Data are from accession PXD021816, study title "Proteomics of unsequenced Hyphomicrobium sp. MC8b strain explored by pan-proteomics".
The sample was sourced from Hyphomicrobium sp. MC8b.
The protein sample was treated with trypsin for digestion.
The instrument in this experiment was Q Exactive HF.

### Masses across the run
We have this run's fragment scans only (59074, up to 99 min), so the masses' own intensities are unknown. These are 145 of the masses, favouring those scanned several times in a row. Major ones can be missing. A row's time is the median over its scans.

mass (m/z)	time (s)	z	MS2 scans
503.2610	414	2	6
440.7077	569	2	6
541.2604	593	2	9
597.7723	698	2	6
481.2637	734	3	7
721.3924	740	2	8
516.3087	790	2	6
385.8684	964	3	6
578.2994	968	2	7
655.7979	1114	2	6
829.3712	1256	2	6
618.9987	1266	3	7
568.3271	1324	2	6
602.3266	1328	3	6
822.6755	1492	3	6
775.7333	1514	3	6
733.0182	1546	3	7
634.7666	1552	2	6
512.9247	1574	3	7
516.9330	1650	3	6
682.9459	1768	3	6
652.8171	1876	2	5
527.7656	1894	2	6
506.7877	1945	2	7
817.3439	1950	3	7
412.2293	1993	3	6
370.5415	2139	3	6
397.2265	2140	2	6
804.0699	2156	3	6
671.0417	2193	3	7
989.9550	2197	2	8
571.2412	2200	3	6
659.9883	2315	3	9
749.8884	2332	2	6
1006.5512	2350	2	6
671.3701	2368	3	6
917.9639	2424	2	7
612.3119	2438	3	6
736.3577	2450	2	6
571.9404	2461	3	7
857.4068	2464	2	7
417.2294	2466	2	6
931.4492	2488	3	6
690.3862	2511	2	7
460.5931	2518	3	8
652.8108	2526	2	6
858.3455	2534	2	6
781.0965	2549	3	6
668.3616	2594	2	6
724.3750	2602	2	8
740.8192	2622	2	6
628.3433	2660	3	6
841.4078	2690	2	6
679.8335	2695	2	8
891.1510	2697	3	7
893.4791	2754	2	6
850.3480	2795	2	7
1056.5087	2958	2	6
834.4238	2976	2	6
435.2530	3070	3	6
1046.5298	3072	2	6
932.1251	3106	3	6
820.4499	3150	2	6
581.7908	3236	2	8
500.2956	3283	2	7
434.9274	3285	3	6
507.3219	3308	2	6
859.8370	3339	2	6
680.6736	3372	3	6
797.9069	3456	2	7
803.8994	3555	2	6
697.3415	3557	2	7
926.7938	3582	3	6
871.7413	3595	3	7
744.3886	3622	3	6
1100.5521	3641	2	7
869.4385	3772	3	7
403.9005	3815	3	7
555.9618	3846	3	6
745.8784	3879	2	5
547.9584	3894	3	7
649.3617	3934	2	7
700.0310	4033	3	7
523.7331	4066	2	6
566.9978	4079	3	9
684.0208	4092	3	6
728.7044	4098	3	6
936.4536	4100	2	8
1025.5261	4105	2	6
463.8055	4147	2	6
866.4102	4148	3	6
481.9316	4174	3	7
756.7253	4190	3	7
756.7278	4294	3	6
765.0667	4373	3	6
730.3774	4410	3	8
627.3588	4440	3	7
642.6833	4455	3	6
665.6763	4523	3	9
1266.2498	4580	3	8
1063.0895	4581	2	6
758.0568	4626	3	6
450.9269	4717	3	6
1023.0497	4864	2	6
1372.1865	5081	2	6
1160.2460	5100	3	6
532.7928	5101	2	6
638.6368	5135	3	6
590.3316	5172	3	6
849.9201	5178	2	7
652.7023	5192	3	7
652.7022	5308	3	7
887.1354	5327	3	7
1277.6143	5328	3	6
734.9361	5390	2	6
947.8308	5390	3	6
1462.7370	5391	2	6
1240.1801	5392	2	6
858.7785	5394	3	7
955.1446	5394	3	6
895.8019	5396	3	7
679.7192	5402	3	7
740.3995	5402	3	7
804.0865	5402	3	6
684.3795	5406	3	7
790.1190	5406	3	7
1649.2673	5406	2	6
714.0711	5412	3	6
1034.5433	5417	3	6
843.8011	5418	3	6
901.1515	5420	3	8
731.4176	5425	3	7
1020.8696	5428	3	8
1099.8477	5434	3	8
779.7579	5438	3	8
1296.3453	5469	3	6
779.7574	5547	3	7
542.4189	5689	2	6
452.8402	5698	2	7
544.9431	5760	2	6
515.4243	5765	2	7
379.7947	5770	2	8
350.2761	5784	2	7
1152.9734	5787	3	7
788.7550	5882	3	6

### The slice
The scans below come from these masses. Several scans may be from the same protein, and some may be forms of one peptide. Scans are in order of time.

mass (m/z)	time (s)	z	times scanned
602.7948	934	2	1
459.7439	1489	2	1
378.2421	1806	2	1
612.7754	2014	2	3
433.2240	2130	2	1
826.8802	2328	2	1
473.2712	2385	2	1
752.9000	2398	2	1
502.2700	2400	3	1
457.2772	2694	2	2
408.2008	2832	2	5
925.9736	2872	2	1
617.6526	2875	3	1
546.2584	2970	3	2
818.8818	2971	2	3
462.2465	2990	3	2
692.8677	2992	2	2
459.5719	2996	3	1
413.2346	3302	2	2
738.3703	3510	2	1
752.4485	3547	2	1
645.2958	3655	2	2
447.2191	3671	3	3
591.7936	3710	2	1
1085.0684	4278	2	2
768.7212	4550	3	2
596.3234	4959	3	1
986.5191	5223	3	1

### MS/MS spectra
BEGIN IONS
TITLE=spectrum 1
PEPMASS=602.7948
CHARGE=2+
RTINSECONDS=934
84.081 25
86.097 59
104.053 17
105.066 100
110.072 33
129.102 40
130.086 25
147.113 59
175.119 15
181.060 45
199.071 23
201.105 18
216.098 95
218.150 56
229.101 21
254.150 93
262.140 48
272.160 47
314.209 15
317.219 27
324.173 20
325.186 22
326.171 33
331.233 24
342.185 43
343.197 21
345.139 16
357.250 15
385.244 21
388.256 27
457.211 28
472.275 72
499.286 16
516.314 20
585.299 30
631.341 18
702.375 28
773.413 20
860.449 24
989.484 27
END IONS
Likeliest peptide: SQESAADQAGLK
Est. probability: 99%
Source protein: Peptidase M48 Ste24p (HYPDE_27688, N0B4R4, Hyphomicrobium denitrificans)
Peak identities: {"K-NH3 immonium": 84.081, "L/I immonium": 86.097, "y_1-H2O": 129.102, "y_1-NH3": 130.086, "y_1": 147.113, "b_2-NH3": 199.071, "b_2": 216.098, "y_3": 317.219, "b_3": 345.139, "y_4": 388.256, "y_5-NH3": 499.286, "y_5": 516.314, "y_6": 631.341, "y_7": 702.375, "y_8": 773.413, "y_9": 860.449, "y_10": 989.484}

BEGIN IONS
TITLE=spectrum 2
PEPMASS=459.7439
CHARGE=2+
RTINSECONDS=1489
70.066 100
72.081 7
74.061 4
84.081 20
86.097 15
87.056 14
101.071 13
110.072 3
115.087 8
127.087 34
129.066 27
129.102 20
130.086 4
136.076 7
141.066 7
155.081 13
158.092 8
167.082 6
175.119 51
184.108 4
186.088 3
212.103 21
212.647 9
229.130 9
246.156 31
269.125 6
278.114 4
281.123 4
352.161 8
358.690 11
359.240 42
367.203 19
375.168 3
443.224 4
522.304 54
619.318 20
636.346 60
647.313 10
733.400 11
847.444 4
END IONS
Likeliest peptide: AGGPNYLAR
Est. probability: 99%
Source protein: Bifunctional protein PutA (SAMN04488557_0955, A0A1I7N0Q7, Hyphomicrobium facile)
Peak identities: {"P immonium": 70.066, "L/I immonium": 86.097, "N immonium": 87.056, "a_2": 101.071, "int(GP-CO)": 127.087, "b_2": 129.066, "Y immonium": 136.076, "int(GP)": 155.081, "a_3": 158.092, "y_1": 175.119, "int(PN-CO)": 184.108, "b_3": 186.088, "int(PN)": 212.103, "y_2-NH3": 229.130, "y_2": 246.156, "int(GPN)": 269.125, "int(NY)": 278.114, "y_6-NH3++": 358.690, "y_3": 359.240, "y_6++": 367.203, "int(PNY)": 375.168, "y_4": 522.304, "y_5-NH3": 619.318, "y_5": 636.346, "y_6": 733.400, "y_8": 847.444}

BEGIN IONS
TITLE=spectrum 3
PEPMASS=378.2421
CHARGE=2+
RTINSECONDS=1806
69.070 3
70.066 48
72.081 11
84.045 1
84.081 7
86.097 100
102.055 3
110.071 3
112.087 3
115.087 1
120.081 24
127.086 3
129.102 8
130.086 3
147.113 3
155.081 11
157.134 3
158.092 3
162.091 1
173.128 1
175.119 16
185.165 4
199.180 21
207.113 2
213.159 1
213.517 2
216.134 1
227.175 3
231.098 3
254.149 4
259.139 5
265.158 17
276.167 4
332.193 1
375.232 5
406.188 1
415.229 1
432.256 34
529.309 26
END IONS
Likeliest peptide: ILPGVTR
Est. probability: 95%
Source protein: Probable branched-chain-amino-acid aminotransferase (SAMN04488557_4014, A0A1I7NWG9, Hyphomicrobium facile)
Peak identities: {"P immonium": 70.066, "V immonium": 72.081, "L/I immonium": 86.097, "R-NH3 immonium": 112.087, "int(PG-CO)": 127.086, "int(PG)": 155.081, "y_1-NH3": 158.092, "y_1": 175.119, "a_2": 199.180, "b_2": 227.175, "int(PGV)": 254.149, "y_2-NH3": 259.139, "y_5++": 265.158, "y_2": 276.167, "y_3": 375.232, "y_4-NH3": 415.229, "y_4": 432.256, "y_5": 529.309}

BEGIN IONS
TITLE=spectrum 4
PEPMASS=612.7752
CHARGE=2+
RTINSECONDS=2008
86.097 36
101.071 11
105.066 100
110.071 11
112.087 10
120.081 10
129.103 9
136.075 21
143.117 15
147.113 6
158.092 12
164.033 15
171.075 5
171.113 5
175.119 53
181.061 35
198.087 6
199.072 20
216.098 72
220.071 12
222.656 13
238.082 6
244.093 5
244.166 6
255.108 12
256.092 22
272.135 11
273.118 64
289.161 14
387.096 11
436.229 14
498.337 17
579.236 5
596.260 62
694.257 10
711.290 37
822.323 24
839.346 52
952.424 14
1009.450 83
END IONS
Likeliest peptide: unidentified

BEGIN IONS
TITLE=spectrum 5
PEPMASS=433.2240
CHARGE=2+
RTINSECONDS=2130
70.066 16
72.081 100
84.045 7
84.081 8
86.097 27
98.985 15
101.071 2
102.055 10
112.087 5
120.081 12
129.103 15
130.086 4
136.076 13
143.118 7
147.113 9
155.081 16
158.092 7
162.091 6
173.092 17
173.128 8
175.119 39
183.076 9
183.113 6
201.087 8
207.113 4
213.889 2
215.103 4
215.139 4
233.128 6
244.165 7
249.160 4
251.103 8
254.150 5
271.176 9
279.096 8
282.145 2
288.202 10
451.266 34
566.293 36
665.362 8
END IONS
Likeliest peptide: EAVDYLR
Est. probability: 99%
Source protein: Bifunctional protein PutA (SAMN04488557_0955, A0A1I7N0Q7, Hyphomicrobium facile)
Peak identities: {"V immonium": 72.081, "E-H2O immonium": 84.045, "L/I immonium": 86.097, "a_1": 102.055, "R-NH3 immonium": 112.087, "Y immonium": 136.076, "y_1-NH3": 158.092, "a_2": 173.092, "y_1": 175.119, "b_2-H2O": 183.076, "b_2": 201.087, "int(VD)": 215.103, "int(DY-CO)": 251.103, "y_2-NH3": 271.176, "int(DY)": 279.096, "b_3-H2O": 282.145, "y_2": 288.202, "y_3": 451.266, "y_4": 566.293, "y_5": 665.362}

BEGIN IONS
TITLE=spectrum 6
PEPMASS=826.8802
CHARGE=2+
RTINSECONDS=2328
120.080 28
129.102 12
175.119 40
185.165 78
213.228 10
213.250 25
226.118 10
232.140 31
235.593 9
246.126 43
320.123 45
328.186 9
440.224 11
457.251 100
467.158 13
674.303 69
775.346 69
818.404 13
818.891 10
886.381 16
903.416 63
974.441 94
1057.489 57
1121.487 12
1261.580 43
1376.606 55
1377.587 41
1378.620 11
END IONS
Likeliest peptide: VIDGFM(ox)AQTGC(cam)PQGR
Est. probability: 99%
Source protein: Peptidyl-prolyl cis-trans isomerase (HYPDE_33783, N0B4I2, Hyphomicrobium denitrificans)
Peak identities: {"F immonium": 120.080, "y_1": 175.119, "a_2": 185.165, "int(PQ)": 226.118, "y_2": 232.140, "int(DGF)": 320.123, "b_3": 328.186, "y_4-NH3": 440.224, "y_4": 457.251, "int(DGFM(ox))": 467.158, "y_6": 674.303, "y_7": 775.346, "y_8-NH3": 886.381, "y_8": 903.416, "y_9": 974.441, "y_10-CH4SO": 1057.489, "y_10": 1121.487, "y_12-CH4SO": 1261.580, "y_13-CH4SO": 1376.606}

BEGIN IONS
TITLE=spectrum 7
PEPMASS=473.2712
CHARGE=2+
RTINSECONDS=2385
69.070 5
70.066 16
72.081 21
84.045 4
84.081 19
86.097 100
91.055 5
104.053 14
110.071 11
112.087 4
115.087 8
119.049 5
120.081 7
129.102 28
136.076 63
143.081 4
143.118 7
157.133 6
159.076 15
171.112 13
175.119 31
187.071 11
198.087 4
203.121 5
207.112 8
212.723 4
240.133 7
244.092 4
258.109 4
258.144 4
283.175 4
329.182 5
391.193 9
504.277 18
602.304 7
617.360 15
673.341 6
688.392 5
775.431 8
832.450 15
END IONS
Likeliest peptide: IGSALLTDR
Est. probability: 99%
Source protein: Glutamate 5-kinase (proB, A0A1I7MTP0, Hyphomicrobium facile)
Peak identities: {"L/I immonium": 86.097, "R-NH3 immonium": 112.087, "a_2": 143.118, "int(SA)": 159.076, "b_2": 171.112, "y_1": 175.119, "b_3-H2O": 240.133, "b_3": 258.144, "b_4": 329.182, "y_3": 391.193, "y_4": 504.277, "y_5": 617.360, "y_6": 688.392, "y_7": 775.431, "y_8": 832.450}

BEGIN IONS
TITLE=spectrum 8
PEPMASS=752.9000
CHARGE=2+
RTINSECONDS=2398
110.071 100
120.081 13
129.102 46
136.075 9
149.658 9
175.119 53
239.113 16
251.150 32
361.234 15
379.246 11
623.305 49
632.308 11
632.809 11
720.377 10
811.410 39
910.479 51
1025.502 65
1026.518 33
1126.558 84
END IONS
Likeliest peptide: KLHTDVSYLAAMR
Est. probability: 99%
Source protein: Bifunctional protein PutA (SAMN04488557_0955, A0A1I7N0Q7, Hyphomicrobium facile)
Peak identities: {"H immonium": 110.071, "Y immonium": 136.075, "y_1": 175.119, "int(HT)": 239.113, "int(LH)": 251.150, "b_3-H2O": 361.234, "b_3": 379.246, "y_11-H2O++": 623.305, "y_11++": 632.308, "y_11++ M+1": 632.809, "y_7": 811.410, "y_8": 910.479, "y_9": 1025.502, "y_10": 1126.558}

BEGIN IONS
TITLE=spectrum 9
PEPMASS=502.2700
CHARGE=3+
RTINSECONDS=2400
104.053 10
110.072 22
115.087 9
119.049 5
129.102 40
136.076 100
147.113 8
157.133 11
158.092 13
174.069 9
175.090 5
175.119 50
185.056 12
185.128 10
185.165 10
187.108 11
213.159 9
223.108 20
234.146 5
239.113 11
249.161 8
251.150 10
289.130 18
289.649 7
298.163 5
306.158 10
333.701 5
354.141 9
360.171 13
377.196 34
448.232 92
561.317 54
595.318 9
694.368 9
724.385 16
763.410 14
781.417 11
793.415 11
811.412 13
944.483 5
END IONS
Likeliest peptide: KLHTDVSYLAAMR
Est. probability: 99%
Source protein: Bifunctional protein PutA (SAMN04488557_0955, A0A1I7N0Q7, Hyphomicrobium facile)
Peak identities: {"M immonium": 104.053, "H immonium": 110.072, "Y immonium": 136.076, "int(LA-CO)": 157.133, "y_1-NH3": 158.092, "y_1": 175.119, "int(LA)": 185.128, "int(VS)": 187.108, "int(HT)": 239.113, "int(LH)": 251.150, "y_2-NH3": 289.130, "b_5-NH3++": 289.649, "b_5++": 298.163, "y_2": 306.158, "int(HTD)": 354.141, "y_3-NH3": 360.171, "y_3": 377.196, "y_4": 448.232, "y_5": 561.317, "b_5": 595.318, "y_6": 724.385, "b_7-H2O": 763.410, "b_7": 781.417, "y_7": 811.412, "b_8": 944.483}

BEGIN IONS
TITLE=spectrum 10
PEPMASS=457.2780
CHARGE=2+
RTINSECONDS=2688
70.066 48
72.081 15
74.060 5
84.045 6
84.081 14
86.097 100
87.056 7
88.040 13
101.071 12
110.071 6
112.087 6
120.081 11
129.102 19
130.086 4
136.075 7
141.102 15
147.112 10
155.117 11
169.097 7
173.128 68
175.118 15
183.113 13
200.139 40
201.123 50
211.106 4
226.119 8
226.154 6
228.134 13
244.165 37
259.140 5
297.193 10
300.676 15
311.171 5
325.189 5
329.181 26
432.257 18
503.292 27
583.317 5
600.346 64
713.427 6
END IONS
Likeliest peptide: SLLPAGVTR
Est. probability: 99%
Source protein: Glutamate 5-kinase (proB, A0A1I7MTP0, Hyphomicrobium facile)
Peak identities: {"P immonium": 70.066, "V immonium": 72.081, "T immonium": 74.060, "L/I immonium": 86.097, "R-NH3 immonium": 112.087, "int(PA-CO)": 141.102, "int(PA)": 169.097, "a_2": 173.128, "y_1": 175.118, "b_2-H2O": 183.113, "b_2": 201.123, "int(PAG)": 226.119, "int(AGV)": 228.134, "y_2-NH3": 259.140, "y_6++": 300.676, "int(PAGV)": 325.189, "int(AGVT)": 329.181, "y_4": 432.257, "y_5": 503.292, "y_6-NH3": 583.317, "y_6": 600.346, "y_7": 713.427}

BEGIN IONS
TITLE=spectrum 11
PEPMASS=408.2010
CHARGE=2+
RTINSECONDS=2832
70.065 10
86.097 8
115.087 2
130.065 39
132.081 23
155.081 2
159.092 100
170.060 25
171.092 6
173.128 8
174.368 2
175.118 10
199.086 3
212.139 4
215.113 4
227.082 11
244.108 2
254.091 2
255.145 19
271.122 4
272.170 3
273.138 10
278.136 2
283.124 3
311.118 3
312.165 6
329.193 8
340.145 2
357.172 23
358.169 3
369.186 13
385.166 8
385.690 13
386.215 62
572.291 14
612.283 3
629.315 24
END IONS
Likeliest peptide: WGWGGPR
Est. probability: 99%
Peak identities: {"P immonium": 70.065, "int(GP)": 155.081, "W immonium": 159.092, "y_1": 175.118, "b_2": 244.108, "y_2-NH3": 255.145, "y_2": 272.170, "y_5-NH3++": 278.136, "y_3-NH3": 312.165, "y_3": 329.193, "y_4-NH3": 369.186, "y_4": 386.215, "y_5": 572.291, "y_6-NH3": 612.283, "y_6": 629.315}

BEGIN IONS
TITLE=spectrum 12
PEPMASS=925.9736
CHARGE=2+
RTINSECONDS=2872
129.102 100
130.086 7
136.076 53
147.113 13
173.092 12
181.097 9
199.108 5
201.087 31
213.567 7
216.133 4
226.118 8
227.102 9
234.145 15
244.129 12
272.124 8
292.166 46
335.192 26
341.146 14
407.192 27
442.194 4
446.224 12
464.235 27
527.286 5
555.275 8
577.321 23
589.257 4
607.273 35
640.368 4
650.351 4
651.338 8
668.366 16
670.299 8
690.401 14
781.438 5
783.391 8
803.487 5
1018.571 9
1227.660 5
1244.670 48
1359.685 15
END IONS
Likeliest peptide: unidentified

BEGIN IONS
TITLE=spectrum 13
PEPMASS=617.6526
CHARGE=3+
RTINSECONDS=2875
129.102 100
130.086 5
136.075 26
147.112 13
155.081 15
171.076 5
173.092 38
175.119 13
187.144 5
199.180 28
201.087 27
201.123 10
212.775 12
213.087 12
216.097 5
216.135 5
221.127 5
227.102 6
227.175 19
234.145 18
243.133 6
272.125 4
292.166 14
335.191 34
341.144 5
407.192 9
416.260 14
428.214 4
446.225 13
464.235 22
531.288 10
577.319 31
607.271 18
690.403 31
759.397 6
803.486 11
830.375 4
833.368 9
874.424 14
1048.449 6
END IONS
Likeliest peptide: no reliable match

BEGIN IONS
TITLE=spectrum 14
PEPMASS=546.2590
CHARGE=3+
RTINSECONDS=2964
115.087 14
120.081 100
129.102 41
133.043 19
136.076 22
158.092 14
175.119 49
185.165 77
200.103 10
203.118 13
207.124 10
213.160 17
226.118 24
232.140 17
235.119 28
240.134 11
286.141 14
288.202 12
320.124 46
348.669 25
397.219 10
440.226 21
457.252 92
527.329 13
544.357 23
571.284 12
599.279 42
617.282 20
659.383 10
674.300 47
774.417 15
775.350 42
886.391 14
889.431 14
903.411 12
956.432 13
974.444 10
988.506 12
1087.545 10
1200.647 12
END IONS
Relative to scan 6, this peptide measures about 15.99 Da lighter. The peaks in common include scan 6's y_1, y_2, y_4, y_6, y_7, y_8 and y_9.
Likeliest peptide: VIDGFMAQTGC(cam)PQGR
Est. probability: 99%
Source protein: Peptidyl-prolyl cis-trans isomerase (HYPDE_33783, N0B4I2, Hyphomicrobium denitrificans)
Peak identities: {"F immonium": 120.081, "C(cam) immonium": 133.043, "y_1-NH3": 158.092, "y_1": 175.119, "a_2": 185.165, "int(AQ)": 200.103, "b_2": 213.160, "int(PQ)": 226.118, "y_2": 232.140, "int(IDG)": 286.141, "int(DGF)": 320.124, "y_4-NH3": 440.226, "y_4": 457.252, "y_5": 617.282, "y_6": 674.300, "y_7": 775.350, "y_8-NH3": 886.391, "y_8": 903.411, "y_9-H2O": 956.432, "y_9": 974.444}

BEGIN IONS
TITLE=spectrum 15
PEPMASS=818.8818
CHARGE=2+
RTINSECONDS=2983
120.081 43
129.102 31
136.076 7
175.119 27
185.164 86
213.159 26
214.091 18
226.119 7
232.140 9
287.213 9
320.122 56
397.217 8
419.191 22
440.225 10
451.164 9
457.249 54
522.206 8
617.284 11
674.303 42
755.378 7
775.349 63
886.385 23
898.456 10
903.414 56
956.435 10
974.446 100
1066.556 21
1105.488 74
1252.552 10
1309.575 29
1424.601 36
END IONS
The same neutral mass as scan 14, in a different charge state and at about the same time. Recurring here: scan 14's y_1, y_2, y_4, y_5, y_6, y_7, y_8 and y_9.
Likeliest peptide: VIDGFMAQTGC(cam)PQGR
Est. probability: 99%
Source protein: Peptidyl-prolyl cis-trans isomerase (HYPDE_33783, N0B4I2, Hyphomicrobium denitrificans)
Peak identities: {"F immonium": 120.081, "y_1": 175.119, "a_2": 185.164, "b_2": 213.159, "int(PQ)": 226.119, "y_2": 232.140, "int(DGF)": 320.122, "y_4-NH3": 440.225, "int(DGFM)": 451.164, "y_4": 457.249, "y_5": 617.284, "y_6": 674.303, "y_7": 775.349, "y_8-NH3": 886.385, "y_8": 903.414, "y_9-H2O": 956.435, "y_9": 974.446, "y_10": 1105.488, "y_11": 1252.552, "y_12": 1309.575, "y_13": 1424.601}

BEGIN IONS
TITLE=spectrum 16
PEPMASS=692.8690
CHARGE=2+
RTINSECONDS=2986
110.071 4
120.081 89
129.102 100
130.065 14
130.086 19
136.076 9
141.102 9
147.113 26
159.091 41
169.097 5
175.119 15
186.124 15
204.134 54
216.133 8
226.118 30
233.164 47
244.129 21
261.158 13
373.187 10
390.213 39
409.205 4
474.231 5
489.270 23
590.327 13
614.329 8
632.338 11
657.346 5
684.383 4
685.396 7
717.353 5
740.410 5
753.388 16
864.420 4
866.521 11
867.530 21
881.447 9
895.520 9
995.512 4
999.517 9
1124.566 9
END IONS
Likeliest peptide: FLDKQYTVWGK
Est. probability: 99%
Source protein: Peptidyl-prolyl cis-trans isomerase (HYPDE_33783, N0B4I2, Hyphomicrobium denitrificans)
Peak identities: {"F immonium": 120.081, "y_1-H2O": 129.102, "y_1-NH3": 130.086, "Y immonium": 136.076, "y_1": 147.113, "W immonium": 159.091, "y_2-H2O": 186.124, "y_2": 204.134, "int(DK-CO)": 216.133, "a_2": 233.164, "int(DK)": 244.129, "b_2": 261.158, "y_3-NH3": 373.187, "y_3": 390.213, "y_5": 590.327, "b_5-H2O": 614.329, "b_5": 632.338, "y_6": 753.388, "y_7-NH3": 864.420, "y_7": 881.447, "b_8": 995.512, "y_9": 1124.566}

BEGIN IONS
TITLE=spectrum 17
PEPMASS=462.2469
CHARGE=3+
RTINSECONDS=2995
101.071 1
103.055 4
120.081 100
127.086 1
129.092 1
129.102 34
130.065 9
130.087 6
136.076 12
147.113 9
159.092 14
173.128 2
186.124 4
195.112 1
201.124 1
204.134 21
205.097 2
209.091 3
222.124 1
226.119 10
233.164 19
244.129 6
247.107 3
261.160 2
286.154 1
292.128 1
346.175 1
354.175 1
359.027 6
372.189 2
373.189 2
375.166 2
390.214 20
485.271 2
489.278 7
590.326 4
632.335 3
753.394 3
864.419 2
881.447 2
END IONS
Same neutral mass as scan 16, at another charge and at about the same time. Shared peaks include that scan's b_2, b_5, y_1, y_2, y_3, y_5, y_6 and y_7.
Likeliest peptide: FLDKQYTVWGK
Est. probability: 99%
Source protein: Peptidyl-prolyl cis-trans isomerase (HYPDE_33783, N0B4I2, Hyphomicrobium denitrificans)
Peak identities: {"Q immonium": 101.071, "F immonium": 120.081, "y_1-H2O": 129.102, "y_1-NH3": 130.087, "Y immonium": 136.076, "y_1": 147.113, "W immonium": 159.092, "int(TV-CO)": 173.128, "y_2-H2O": 186.124, "int(TV)": 201.124, "y_2": 204.134, "a_2": 233.164, "b_4-NH3++": 244.129, "b_2": 261.160, "int(VW)": 286.154, "int(QY)": 292.128, "int(DKQ)": 372.189, "y_3-NH3": 373.189, "y_3": 390.214, "int(LDKQ)": 485.271, "y_4": 489.278, "y_5": 590.326, "b_5": 632.335, "y_6": 753.394, "y_7-NH3": 864.419, "y_7": 881.447}

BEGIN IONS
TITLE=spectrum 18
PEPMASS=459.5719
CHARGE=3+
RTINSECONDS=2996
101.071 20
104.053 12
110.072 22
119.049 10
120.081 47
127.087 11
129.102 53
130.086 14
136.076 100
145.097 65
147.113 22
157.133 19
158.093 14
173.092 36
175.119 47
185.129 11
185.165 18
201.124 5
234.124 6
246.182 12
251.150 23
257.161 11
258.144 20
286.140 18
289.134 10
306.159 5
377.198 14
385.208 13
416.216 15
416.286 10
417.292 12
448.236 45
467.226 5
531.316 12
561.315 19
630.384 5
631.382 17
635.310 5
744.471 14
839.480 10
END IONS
Compared with scan 9, the neutral mass is about 128.09 Da lighter. The peaks in common include that scan's y_1, y_2, y_3, y_4 and y_5. Moved by the same mass: scan 9's b_5 to 467.226 (b_4 here).
Likeliest peptide: LHTDVSYLAAMR
Est. probability: 98%
Source protein: Bifunctional protein PutA (SAMN04488557_0955, A0A1I7N0Q7, Hyphomicrobium facile)
Peak identities: {"M immonium": 104.053, "H immonium": 110.072, "Y immonium": 136.076, "y_1-NH3": 158.093, "y_1": 175.119, "b_2": 251.150, "y_2-NH3": 289.134, "y_2": 306.159, "y_3": 377.198, "y_4": 448.236, "b_4": 467.226, "y_5": 561.315, "b_6-H2O": 635.310}

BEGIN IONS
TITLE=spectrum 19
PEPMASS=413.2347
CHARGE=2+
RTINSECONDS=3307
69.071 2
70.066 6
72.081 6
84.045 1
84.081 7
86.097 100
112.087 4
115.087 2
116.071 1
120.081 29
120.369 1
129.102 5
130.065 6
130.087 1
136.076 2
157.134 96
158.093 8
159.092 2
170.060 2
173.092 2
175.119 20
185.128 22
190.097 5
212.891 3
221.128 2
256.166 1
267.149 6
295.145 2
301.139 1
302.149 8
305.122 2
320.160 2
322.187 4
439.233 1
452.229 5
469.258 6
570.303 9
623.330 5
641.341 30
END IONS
Likeliest peptide: AIATFFR
Est. probability: 99%
Source protein: Peptidase M48 Ste24p (HYPDE_27688, N0B4R4, Hyphomicrobium denitrificans)
Peak identities: {"L/I immonium": 86.097, "R-NH3 immonium": 112.087, "F immonium": 120.081, "a_2": 157.134, "y_1-NH3": 158.093, "int(AT)": 173.092, "y_1": 175.119, "b_2": 185.128, "b_3": 256.166, "int(FF-CO)": 267.149, "int(FF)": 295.145, "int(ATF-H2O)": 302.149, "int(ATF)": 320.160, "y_2": 322.187, "y_3-NH3": 452.229, "y_3": 469.258, "y_4": 570.303, "y_5-H2O": 623.330, "y_5": 641.341}

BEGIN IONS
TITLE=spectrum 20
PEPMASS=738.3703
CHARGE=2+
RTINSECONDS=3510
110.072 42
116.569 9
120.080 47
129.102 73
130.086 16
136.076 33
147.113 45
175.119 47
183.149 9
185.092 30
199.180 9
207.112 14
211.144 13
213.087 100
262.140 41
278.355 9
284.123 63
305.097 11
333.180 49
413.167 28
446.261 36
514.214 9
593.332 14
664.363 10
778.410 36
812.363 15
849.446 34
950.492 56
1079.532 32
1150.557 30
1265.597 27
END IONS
Likeliest peptide: IPDAETANAFIADK
Est. probability: 99%
Source protein: Bifunctional protein PutA (SAMN04488557_0955, A0A1I7N0Q7, Hyphomicrobium facile)
Peak identities: {"F immonium": 120.080, "y_1-H2O": 129.102, "y_1-NH3": 130.086, "y_1": 147.113, "a_2": 183.149, "int(PD-CO)": 185.092, "b_2": 211.144, "int(PD)": 213.087, "y_2": 262.140, "int(PDA)": 284.123, "y_3": 333.180, "int(PDAE)": 413.167, "y_4": 446.261, "int(PDAET)": 514.214, "y_5": 593.332, "y_6": 664.363, "y_7": 778.410, "y_8": 849.446, "y_9": 950.492, "y_10": 1079.532, "y_11": 1150.557, "y_12": 1265.597}

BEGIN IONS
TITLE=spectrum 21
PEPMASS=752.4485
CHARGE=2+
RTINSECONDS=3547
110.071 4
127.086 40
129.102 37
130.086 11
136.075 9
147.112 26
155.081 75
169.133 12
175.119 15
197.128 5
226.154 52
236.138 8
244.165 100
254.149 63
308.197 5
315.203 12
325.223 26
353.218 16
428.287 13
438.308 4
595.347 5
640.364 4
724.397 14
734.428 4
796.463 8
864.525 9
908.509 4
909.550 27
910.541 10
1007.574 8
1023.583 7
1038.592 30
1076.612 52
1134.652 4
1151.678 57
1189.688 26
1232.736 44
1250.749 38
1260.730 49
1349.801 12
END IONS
Likeliest peptide: GPVVIELRPDLAPK
Est. probability: 99%
Source protein: Peptidyl-prolyl cis-trans isomerase (HYPDE_33783, N0B4I2, Hyphomicrobium denitrificans)
Peak identities: {"a_2": 127.086, "y_1-H2O": 129.102, "y_1-NH3": 130.086, "y_1": 147.112, "b_2": 155.081, "int(PV-CO)": 169.133, "int(PV)": 197.128, "a_3": 226.154, "b_3-H2O": 236.138, "y_2": 244.165, "b_3": 254.149, "y_3": 315.203, "a_4": 325.223, "b_4": 353.218, "y_4": 428.287, "b_6": 595.347, "y_6": 640.364, "y_7": 796.463, "b_8": 864.525, "y_8": 909.550, "y_9": 1038.592, "b_10": 1076.612, "y_10-NH3": 1134.652, "y_10": 1151.678, "b_11": 1189.688, "y_11-H2O": 1232.736, "y_11": 1250.749, "b_12": 1260.730, "y_12": 1349.801}

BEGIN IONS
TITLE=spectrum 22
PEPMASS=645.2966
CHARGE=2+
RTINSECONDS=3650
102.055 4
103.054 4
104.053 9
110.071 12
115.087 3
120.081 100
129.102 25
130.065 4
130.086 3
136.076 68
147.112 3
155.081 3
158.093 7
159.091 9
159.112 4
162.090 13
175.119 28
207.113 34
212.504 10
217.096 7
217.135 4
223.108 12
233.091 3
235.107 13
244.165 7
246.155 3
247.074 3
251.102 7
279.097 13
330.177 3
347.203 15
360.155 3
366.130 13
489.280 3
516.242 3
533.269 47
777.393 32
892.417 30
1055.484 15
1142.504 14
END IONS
Likeliest peptide: FSYDM(ox)LGE(me)AAR
Est. probability: 85%
Source protein: Bifunctional protein PutA (SAMN04488557_0955, A0A1I7N0Q7, Hyphomicrobium facile)
Peak identities: {"M immonium": 104.053, "F immonium": 120.081, "Y immonium": 136.076, "y_1-NH3": 158.093, "y_1": 175.119, "a_2": 207.113, "b_2-H2O": 217.096, "int(SY-CO)": 223.108, "int(SY-H2O)": 233.091, "b_2": 235.107, "y_2": 246.155, "int(SY)": 251.102, "int(YD)": 279.097, "int(SYD)": 366.130, "y_7": 777.393, "y_8": 892.417, "y_9": 1055.484, "y_10": 1142.504}

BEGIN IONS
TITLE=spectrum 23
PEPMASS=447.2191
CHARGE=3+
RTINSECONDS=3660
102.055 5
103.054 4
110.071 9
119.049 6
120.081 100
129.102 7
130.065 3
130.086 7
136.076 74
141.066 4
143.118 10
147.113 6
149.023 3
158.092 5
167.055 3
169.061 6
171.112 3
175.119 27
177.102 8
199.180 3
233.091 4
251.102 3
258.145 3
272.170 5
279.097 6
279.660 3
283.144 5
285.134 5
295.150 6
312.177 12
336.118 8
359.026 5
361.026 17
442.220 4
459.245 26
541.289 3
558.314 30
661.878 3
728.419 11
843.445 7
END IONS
Likeliest peptide: EGFYDGIVFHR
Est. probability: 99%
Source protein: Peptidyl-prolyl cis-trans isomerase (HYPDE_33783, N0B4I2, Hyphomicrobium denitrificans)
Peak identities: {"a_1": 102.055, "H immonium": 110.071, "F immonium": 120.081, "Y immonium": 136.076, "int(GI-CO)": 143.118, "y_1-NH3": 158.092, "b_2-H2O": 169.061, "int(GI)": 171.112, "y_1": 175.119, "int(YD-CO)": 251.102, "int(YD)": 279.097, "y_4++": 279.660, "int(FH)": 285.134, "y_2-NH3": 295.150, "y_2": 312.177, "int(YDG)": 336.118, "y_3-NH3": 442.220, "y_3": 459.245, "y_4-NH3": 541.289, "y_4": 558.314, "y_6": 728.419, "y_7": 843.445}

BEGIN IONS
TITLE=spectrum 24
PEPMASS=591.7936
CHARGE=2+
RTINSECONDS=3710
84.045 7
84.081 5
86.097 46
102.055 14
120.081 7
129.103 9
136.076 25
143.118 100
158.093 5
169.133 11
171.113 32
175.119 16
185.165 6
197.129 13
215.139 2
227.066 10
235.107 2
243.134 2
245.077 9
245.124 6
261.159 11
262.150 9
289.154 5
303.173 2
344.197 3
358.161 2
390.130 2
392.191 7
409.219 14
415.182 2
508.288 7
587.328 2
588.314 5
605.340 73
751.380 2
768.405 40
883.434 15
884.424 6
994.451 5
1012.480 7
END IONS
Likeliest peptide: GLEDYPVFSR
Est. probability: 99%
Source protein: a variant or close relative of Bifunctional protein PutA (SAMN04488557_0955, A0A1I7N0Q7, Hyphomicrobium facile)
Peak identities: {"E-H2O immonium": 84.045, "L/I immonium": 86.097, "E immonium": 102.055, "F immonium": 120.081, "Y immonium": 136.076, "a_2": 143.118, "y_1-NH3": 158.093, "int(PV-CO)": 169.133, "b_2": 171.113, "y_1": 175.119, "int(PV)": 197.129, "int(LE-CO)": 215.139, "int(ED-H2O)": 227.066, "int(FS)": 235.107, "int(LE)": 243.134, "int(ED)": 245.077, "y_2-NH3": 245.124, "y_2": 262.150, "y_5++": 303.173, "int(PVF)": 344.197, "int(LED)": 358.161, "y_3-NH3": 392.191, "y_3": 409.219, "b_4": 415.182, "y_4": 508.288, "y_5-H2O": 587.328, "y_5-NH3": 588.314, "y_5": 605.340, "y_6-NH3": 751.380, "y_6": 768.405, "y_7": 883.434, "y_8": 1012.480}

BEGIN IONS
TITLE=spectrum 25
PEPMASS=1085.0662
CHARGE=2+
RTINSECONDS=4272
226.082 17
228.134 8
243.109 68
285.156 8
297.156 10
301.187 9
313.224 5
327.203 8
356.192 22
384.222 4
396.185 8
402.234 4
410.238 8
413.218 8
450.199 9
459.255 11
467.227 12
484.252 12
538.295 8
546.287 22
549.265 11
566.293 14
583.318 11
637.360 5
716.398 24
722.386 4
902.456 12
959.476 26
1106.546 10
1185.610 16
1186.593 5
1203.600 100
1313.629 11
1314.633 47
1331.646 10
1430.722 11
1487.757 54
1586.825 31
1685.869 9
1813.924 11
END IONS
Likeliest peptide: NQIGAVVGVQPFGGEGLSGTGPK
Est. probability: 99%
Source protein: Bifunctional protein PutA (SAMN04488557_0955, A0A1I7N0Q7, Hyphomicrobium facile)
Peak identities: {"b_2-NH3": 226.082, "int(VQ)": 228.134, "b_2": 243.109, "int(GVQ)": 285.156, "y_3": 301.187, "int(GAVV)": 327.203, "b_3": 356.192, "y_4-H2O": 384.222, "b_4-NH3": 396.185, "y_4": 402.234, "b_4": 413.218, "y_5": 459.255, "b_5-NH3": 467.227, "b_5": 484.252, "y_6": 546.287, "b_6-NH3": 566.293, "b_6": 583.318, "y_8": 716.398, "b_8-NH3": 722.386, "y_10": 902.456, "y_11": 959.476, "y_12": 1106.546, "y_13": 1203.600, "y_14-NH3": 1314.633, "y_14": 1331.646, "y_15": 1430.722, "y_16": 1487.757, "y_17": 1586.825, "y_18": 1685.869, "y_20": 1813.924}

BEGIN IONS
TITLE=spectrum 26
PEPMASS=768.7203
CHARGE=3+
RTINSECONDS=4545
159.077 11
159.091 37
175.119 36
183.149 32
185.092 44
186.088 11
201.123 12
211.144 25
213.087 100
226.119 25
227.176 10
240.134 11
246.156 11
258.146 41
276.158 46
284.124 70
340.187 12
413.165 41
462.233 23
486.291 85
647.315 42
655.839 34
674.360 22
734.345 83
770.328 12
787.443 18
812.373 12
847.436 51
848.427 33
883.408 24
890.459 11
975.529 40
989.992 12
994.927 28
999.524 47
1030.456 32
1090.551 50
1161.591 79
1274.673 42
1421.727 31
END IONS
Against scan 20, this peptide measures about 828.41 Da heavier. The peaks in common include scan 20's b_2. Moved by the same mass: that scan's y_1 to 975.529 (y_9 here), y_2 to 1090.551 (y_10 here), y_3 to 1161.591 (y_11 here), y_4 to 1274.673 (y_12 here), y_5 to 1421.727 (y_13 here).
Likeliest peptide: IPDAETANAFIADKISGGAWEK
Est. probability: 99%
Source protein: Bifunctional protein PutA (SAMN04488557_0955, A0A1I7N0Q7, Hyphomicrobium facile)
Peak identities: {"W immonium": 159.091, "a_2": 183.149, "int(PD-CO)": 185.092, "int(AN)": 186.088, "int(IS)": 201.123, "b_2": 211.144, "int(PD)": 213.087, "y_2-H2O": 258.146, "y_2": 276.158, "int(PDA)": 284.124, "int(PDAE)": 413.165, "y_3": 462.233, "y_6": 647.315, "y_7": 734.345, "b_8": 812.373, "y_8": 847.436, "b_9": 883.408, "y_9": 975.529, "y_19++": 989.992, "y_10": 1090.551, "y_11": 1161.591, "y_12": 1274.673, "y_13": 1421.727}

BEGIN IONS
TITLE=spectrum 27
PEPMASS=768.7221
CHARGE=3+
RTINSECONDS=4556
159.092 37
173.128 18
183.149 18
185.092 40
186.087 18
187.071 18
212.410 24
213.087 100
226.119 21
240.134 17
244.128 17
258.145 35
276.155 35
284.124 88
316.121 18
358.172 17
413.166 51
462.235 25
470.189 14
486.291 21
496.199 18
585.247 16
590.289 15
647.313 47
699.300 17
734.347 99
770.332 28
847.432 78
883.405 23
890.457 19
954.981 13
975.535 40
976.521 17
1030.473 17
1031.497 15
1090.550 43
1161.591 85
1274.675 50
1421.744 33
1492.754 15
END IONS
The same precursor as scan 26 and at about the same time. The peaks in common include scan 26's y_6, y_7, y_8, y_9, y_10, y_11, y_12 and y_13.
Likeliest peptide: IPDAETANAFIADKISGGAWEK
Est. probability: 99%
Source protein: Bifunctional protein PutA (SAMN04488557_0955, A0A1I7N0Q7, Hyphomicrobium facile)
Peak identities: {"W immonium": 159.092, "a_2": 183.149, "int(PD-CO)": 185.092, "int(AN)": 186.087, "int(DA)": 187.071, "int(PD)": 213.087, "int(DK)": 244.128, "y_2-H2O": 258.145, "y_2": 276.155, "int(PDA)": 284.124, "int(TANA)": 358.172, "int(PDAE)": 413.166, "y_3": 462.235, "int(PDAETA)": 585.247, "y_5": 590.289, "y_6": 647.313, "y_7": 734.347, "y_8": 847.432, "b_9": 883.405, "y_9": 975.535, "b_10": 1030.473, "y_10": 1090.550, "y_11": 1161.591, "y_12": 1274.675, "y_13": 1421.744}

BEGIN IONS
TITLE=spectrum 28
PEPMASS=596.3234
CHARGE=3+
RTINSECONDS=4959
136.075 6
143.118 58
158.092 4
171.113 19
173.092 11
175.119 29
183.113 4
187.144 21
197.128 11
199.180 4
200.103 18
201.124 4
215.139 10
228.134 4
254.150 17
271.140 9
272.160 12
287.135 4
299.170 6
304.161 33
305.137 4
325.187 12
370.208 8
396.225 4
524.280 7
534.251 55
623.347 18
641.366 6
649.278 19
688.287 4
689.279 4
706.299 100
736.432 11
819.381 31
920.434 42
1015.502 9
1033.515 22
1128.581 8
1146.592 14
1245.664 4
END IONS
Likeliest peptide: GLTAAQVLLTLGDTEER
Est. probability: 99%
Source protein: Glutamate 5-kinase (proB, A0A1I7MTP0, Hyphomicrobium facile)
Peak identities: {"a_2": 143.118, "y_1-NH3": 158.092, "b_2": 171.113, "int(TA)": 173.092, "y_1": 175.119, "int(LT-CO)": 187.144, "int(LT-H2O)": 197.128, "int(AQ)": 200.103, "int(LT)": 215.139, "int(QV)": 228.134, "b_3-H2O": 254.150, "int(AAQ)": 271.140, "b_3": 272.160, "y_2-NH3": 287.135, "int(AQV)": 299.170, "y_2": 304.161, "b_4-H2O": 325.187, "int(AAQV)": 370.208, "b_5-H2O": 396.225, "b_6-H2O": 524.280, "y_4": 534.251, "b_7": 641.366, "y_5": 649.278, "y_6-H2O": 688.287, "y_6-NH3": 689.279, "y_6": 706.299, "b_8-H2O": 736.432, "y_7": 819.381, "y_8": 920.434, "y_9-H2O": 1015.502, "y_9": 1033.515, "y_10-H2O": 1128.581, "y_10": 1146.592, "y_11": 1245.664}

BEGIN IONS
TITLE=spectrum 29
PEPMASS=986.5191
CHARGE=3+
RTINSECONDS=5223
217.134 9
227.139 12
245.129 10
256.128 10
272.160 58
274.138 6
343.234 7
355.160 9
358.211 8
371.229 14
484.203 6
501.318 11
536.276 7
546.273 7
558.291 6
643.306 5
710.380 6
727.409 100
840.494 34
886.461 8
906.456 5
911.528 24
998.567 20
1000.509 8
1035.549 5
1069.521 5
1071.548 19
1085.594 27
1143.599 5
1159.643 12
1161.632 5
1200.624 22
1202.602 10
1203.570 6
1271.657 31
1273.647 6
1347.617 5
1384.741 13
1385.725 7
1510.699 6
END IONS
Likeliest peptide: GAIIPFIAETGGINAM(ox)IADSSALPEQVVR via the M+1 peak
Est. probability: 45%
Lower-ranked matches: GAIIP(ox)FIAETGGINAMIADSSALPEQVVR via the M+1 peak, 35%; GAIIPFIAETGGIN(deam)AM(ox)IADSSALPEQVVR, 10%
Source protein: a variant or close relative of Bifunctional protein PutA (SAMN04488557_0955, A0A1I7N0Q7, Hyphomicrobium facile)
Peak identities under the best match: {"int(PF-CO)": 217.134, "int(PF)": 245.129, "int(SAL)": 272.160, "int(PEQ)": 355.160, "int(IPF)": 358.211, "y_4": 501.318, "int(PFIAE)": 558.291, "y_6-NH3": 710.380, "y_6": 727.409, "y_7": 840.494, "y_8": 911.528, "y_9": 998.567, "y_10": 1085.594, "y_11": 1200.624, "y_12": 1271.657, "y_13": 1384.741}

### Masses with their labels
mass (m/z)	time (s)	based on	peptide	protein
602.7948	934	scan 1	SQESAADQAGLK	Peptidase M48 Ste24p (N0B4R4)
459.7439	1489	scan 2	AGGPNYLAR	Bifunctional protein PutA (A0A1I7N0Q7)
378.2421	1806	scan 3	ILPGVTR	Probable branched-chain-amino-acid aminotransferase (A0A1I7NWG9)
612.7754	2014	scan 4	unlabelled	-
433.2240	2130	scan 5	EAVDYLR	Bifunctional protein PutA (A0A1I7N0Q7)
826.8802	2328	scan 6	VIDGFM(ox)AQTGC(cam)PQGR	Peptidyl-prolyl cis-trans isomerase (N0B4I2)
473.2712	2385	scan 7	IGSALLTDR	proB
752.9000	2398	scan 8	KLHTDVSYLAAMR	Bifunctional protein PutA (A0A1I7N0Q7)
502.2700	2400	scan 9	KLHTDVSYLAAMR	Bifunctional protein PutA (A0A1I7N0Q7)
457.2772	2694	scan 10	SLLPAGVTR	proB
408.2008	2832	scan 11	WGWGGPR	-
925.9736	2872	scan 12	unlabelled	-
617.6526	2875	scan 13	unlabelled	-
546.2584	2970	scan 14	VIDGFMAQTGC(cam)PQGR	Peptidyl-prolyl cis-trans isomerase (N0B4I2)
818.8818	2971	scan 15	VIDGFMAQTGC(cam)PQGR	Peptidyl-prolyl cis-trans isomerase (N0B4I2)
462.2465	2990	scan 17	FLDKQYTVWGK	Peptidyl-prolyl cis-trans isomerase (N0B4I2)
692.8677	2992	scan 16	FLDKQYTVWGK	Peptidyl-prolyl cis-trans isomerase (N0B4I2)
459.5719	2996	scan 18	LHTDVSYLAAMR	Bifunctional protein PutA (A0A1I7N0Q7)
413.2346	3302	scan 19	AIATFFR	Peptidase M48 Ste24p (N0B4R4)
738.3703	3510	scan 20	IPDAETANAFIADK	Bifunctional protein PutA (A0A1I7N0Q7)
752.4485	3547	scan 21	GPVVIELRPDLAPK	Peptidyl-prolyl cis-trans isomerase (N0B4I2)
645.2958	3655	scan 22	FSYDM(ox)LGE(me)AAR	Bifunctional protein PutA (A0A1I7N0Q7)
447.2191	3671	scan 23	EGFYDGIVFHR	Peptidyl-prolyl cis-trans isomerase (N0B4I2)
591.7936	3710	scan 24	GLEDYPVFSR	a variant or close relative of Bifunctional protein PutA (A0A1I7N0Q7)
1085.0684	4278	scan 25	NQIGAVVGVQPFGGEGLSGTGPK	Bifunctional protein PutA (A0A1I7N0Q7)
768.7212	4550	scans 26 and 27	IPDAETANAFIADKISGGAWEK	Bifunctional protein PutA (A0A1I7N0Q7)
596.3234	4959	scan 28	GLTAAQVLLTLGDTEER	proB
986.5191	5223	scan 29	GAIIPFIAETGGINAM(ox)IADSSALPEQVVR via the M+1 peak (modification uncertain)	a variant or close relative of Bifunctional protein PutA (A0A1I7N0Q7)

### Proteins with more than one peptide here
- Scans 1 and 19: 2 peptides of Peptidase M48 Ste24p (HYPDE_27688, N0B4R4, Hyphomicrobium denitrificans). These scans cover residues 186-197 and 301-307 of its 468 residues.
- Scans 2, 5, 8, 9, 18, 20, 22, 24, 25, 26, 27 and 29: 10 peptides of Bifunctional protein PutA (SAMN04488557_0955, A0A1I7N0Q7, Hyphomicrobium facile) or of its close relatives.
- Scans 6, 14, 15, 16, 17, 21 and 23: 4 peptides of Peptidyl-prolyl cis-trans isomerase (HYPDE_33783, N0B4I2, Hyphomicrobium denitrificans). These scans cover residues 18-31, 42-67 and 115-125 of its 158 residues.
- Scans 7, 10 and 28: 3 peptides of Glutamate 5-kinase (proB, A0A1I7MTP0, Hyphomicrobium facile). These scans cover residues 28-36, 113-129 and 311-319 of its 386 residues.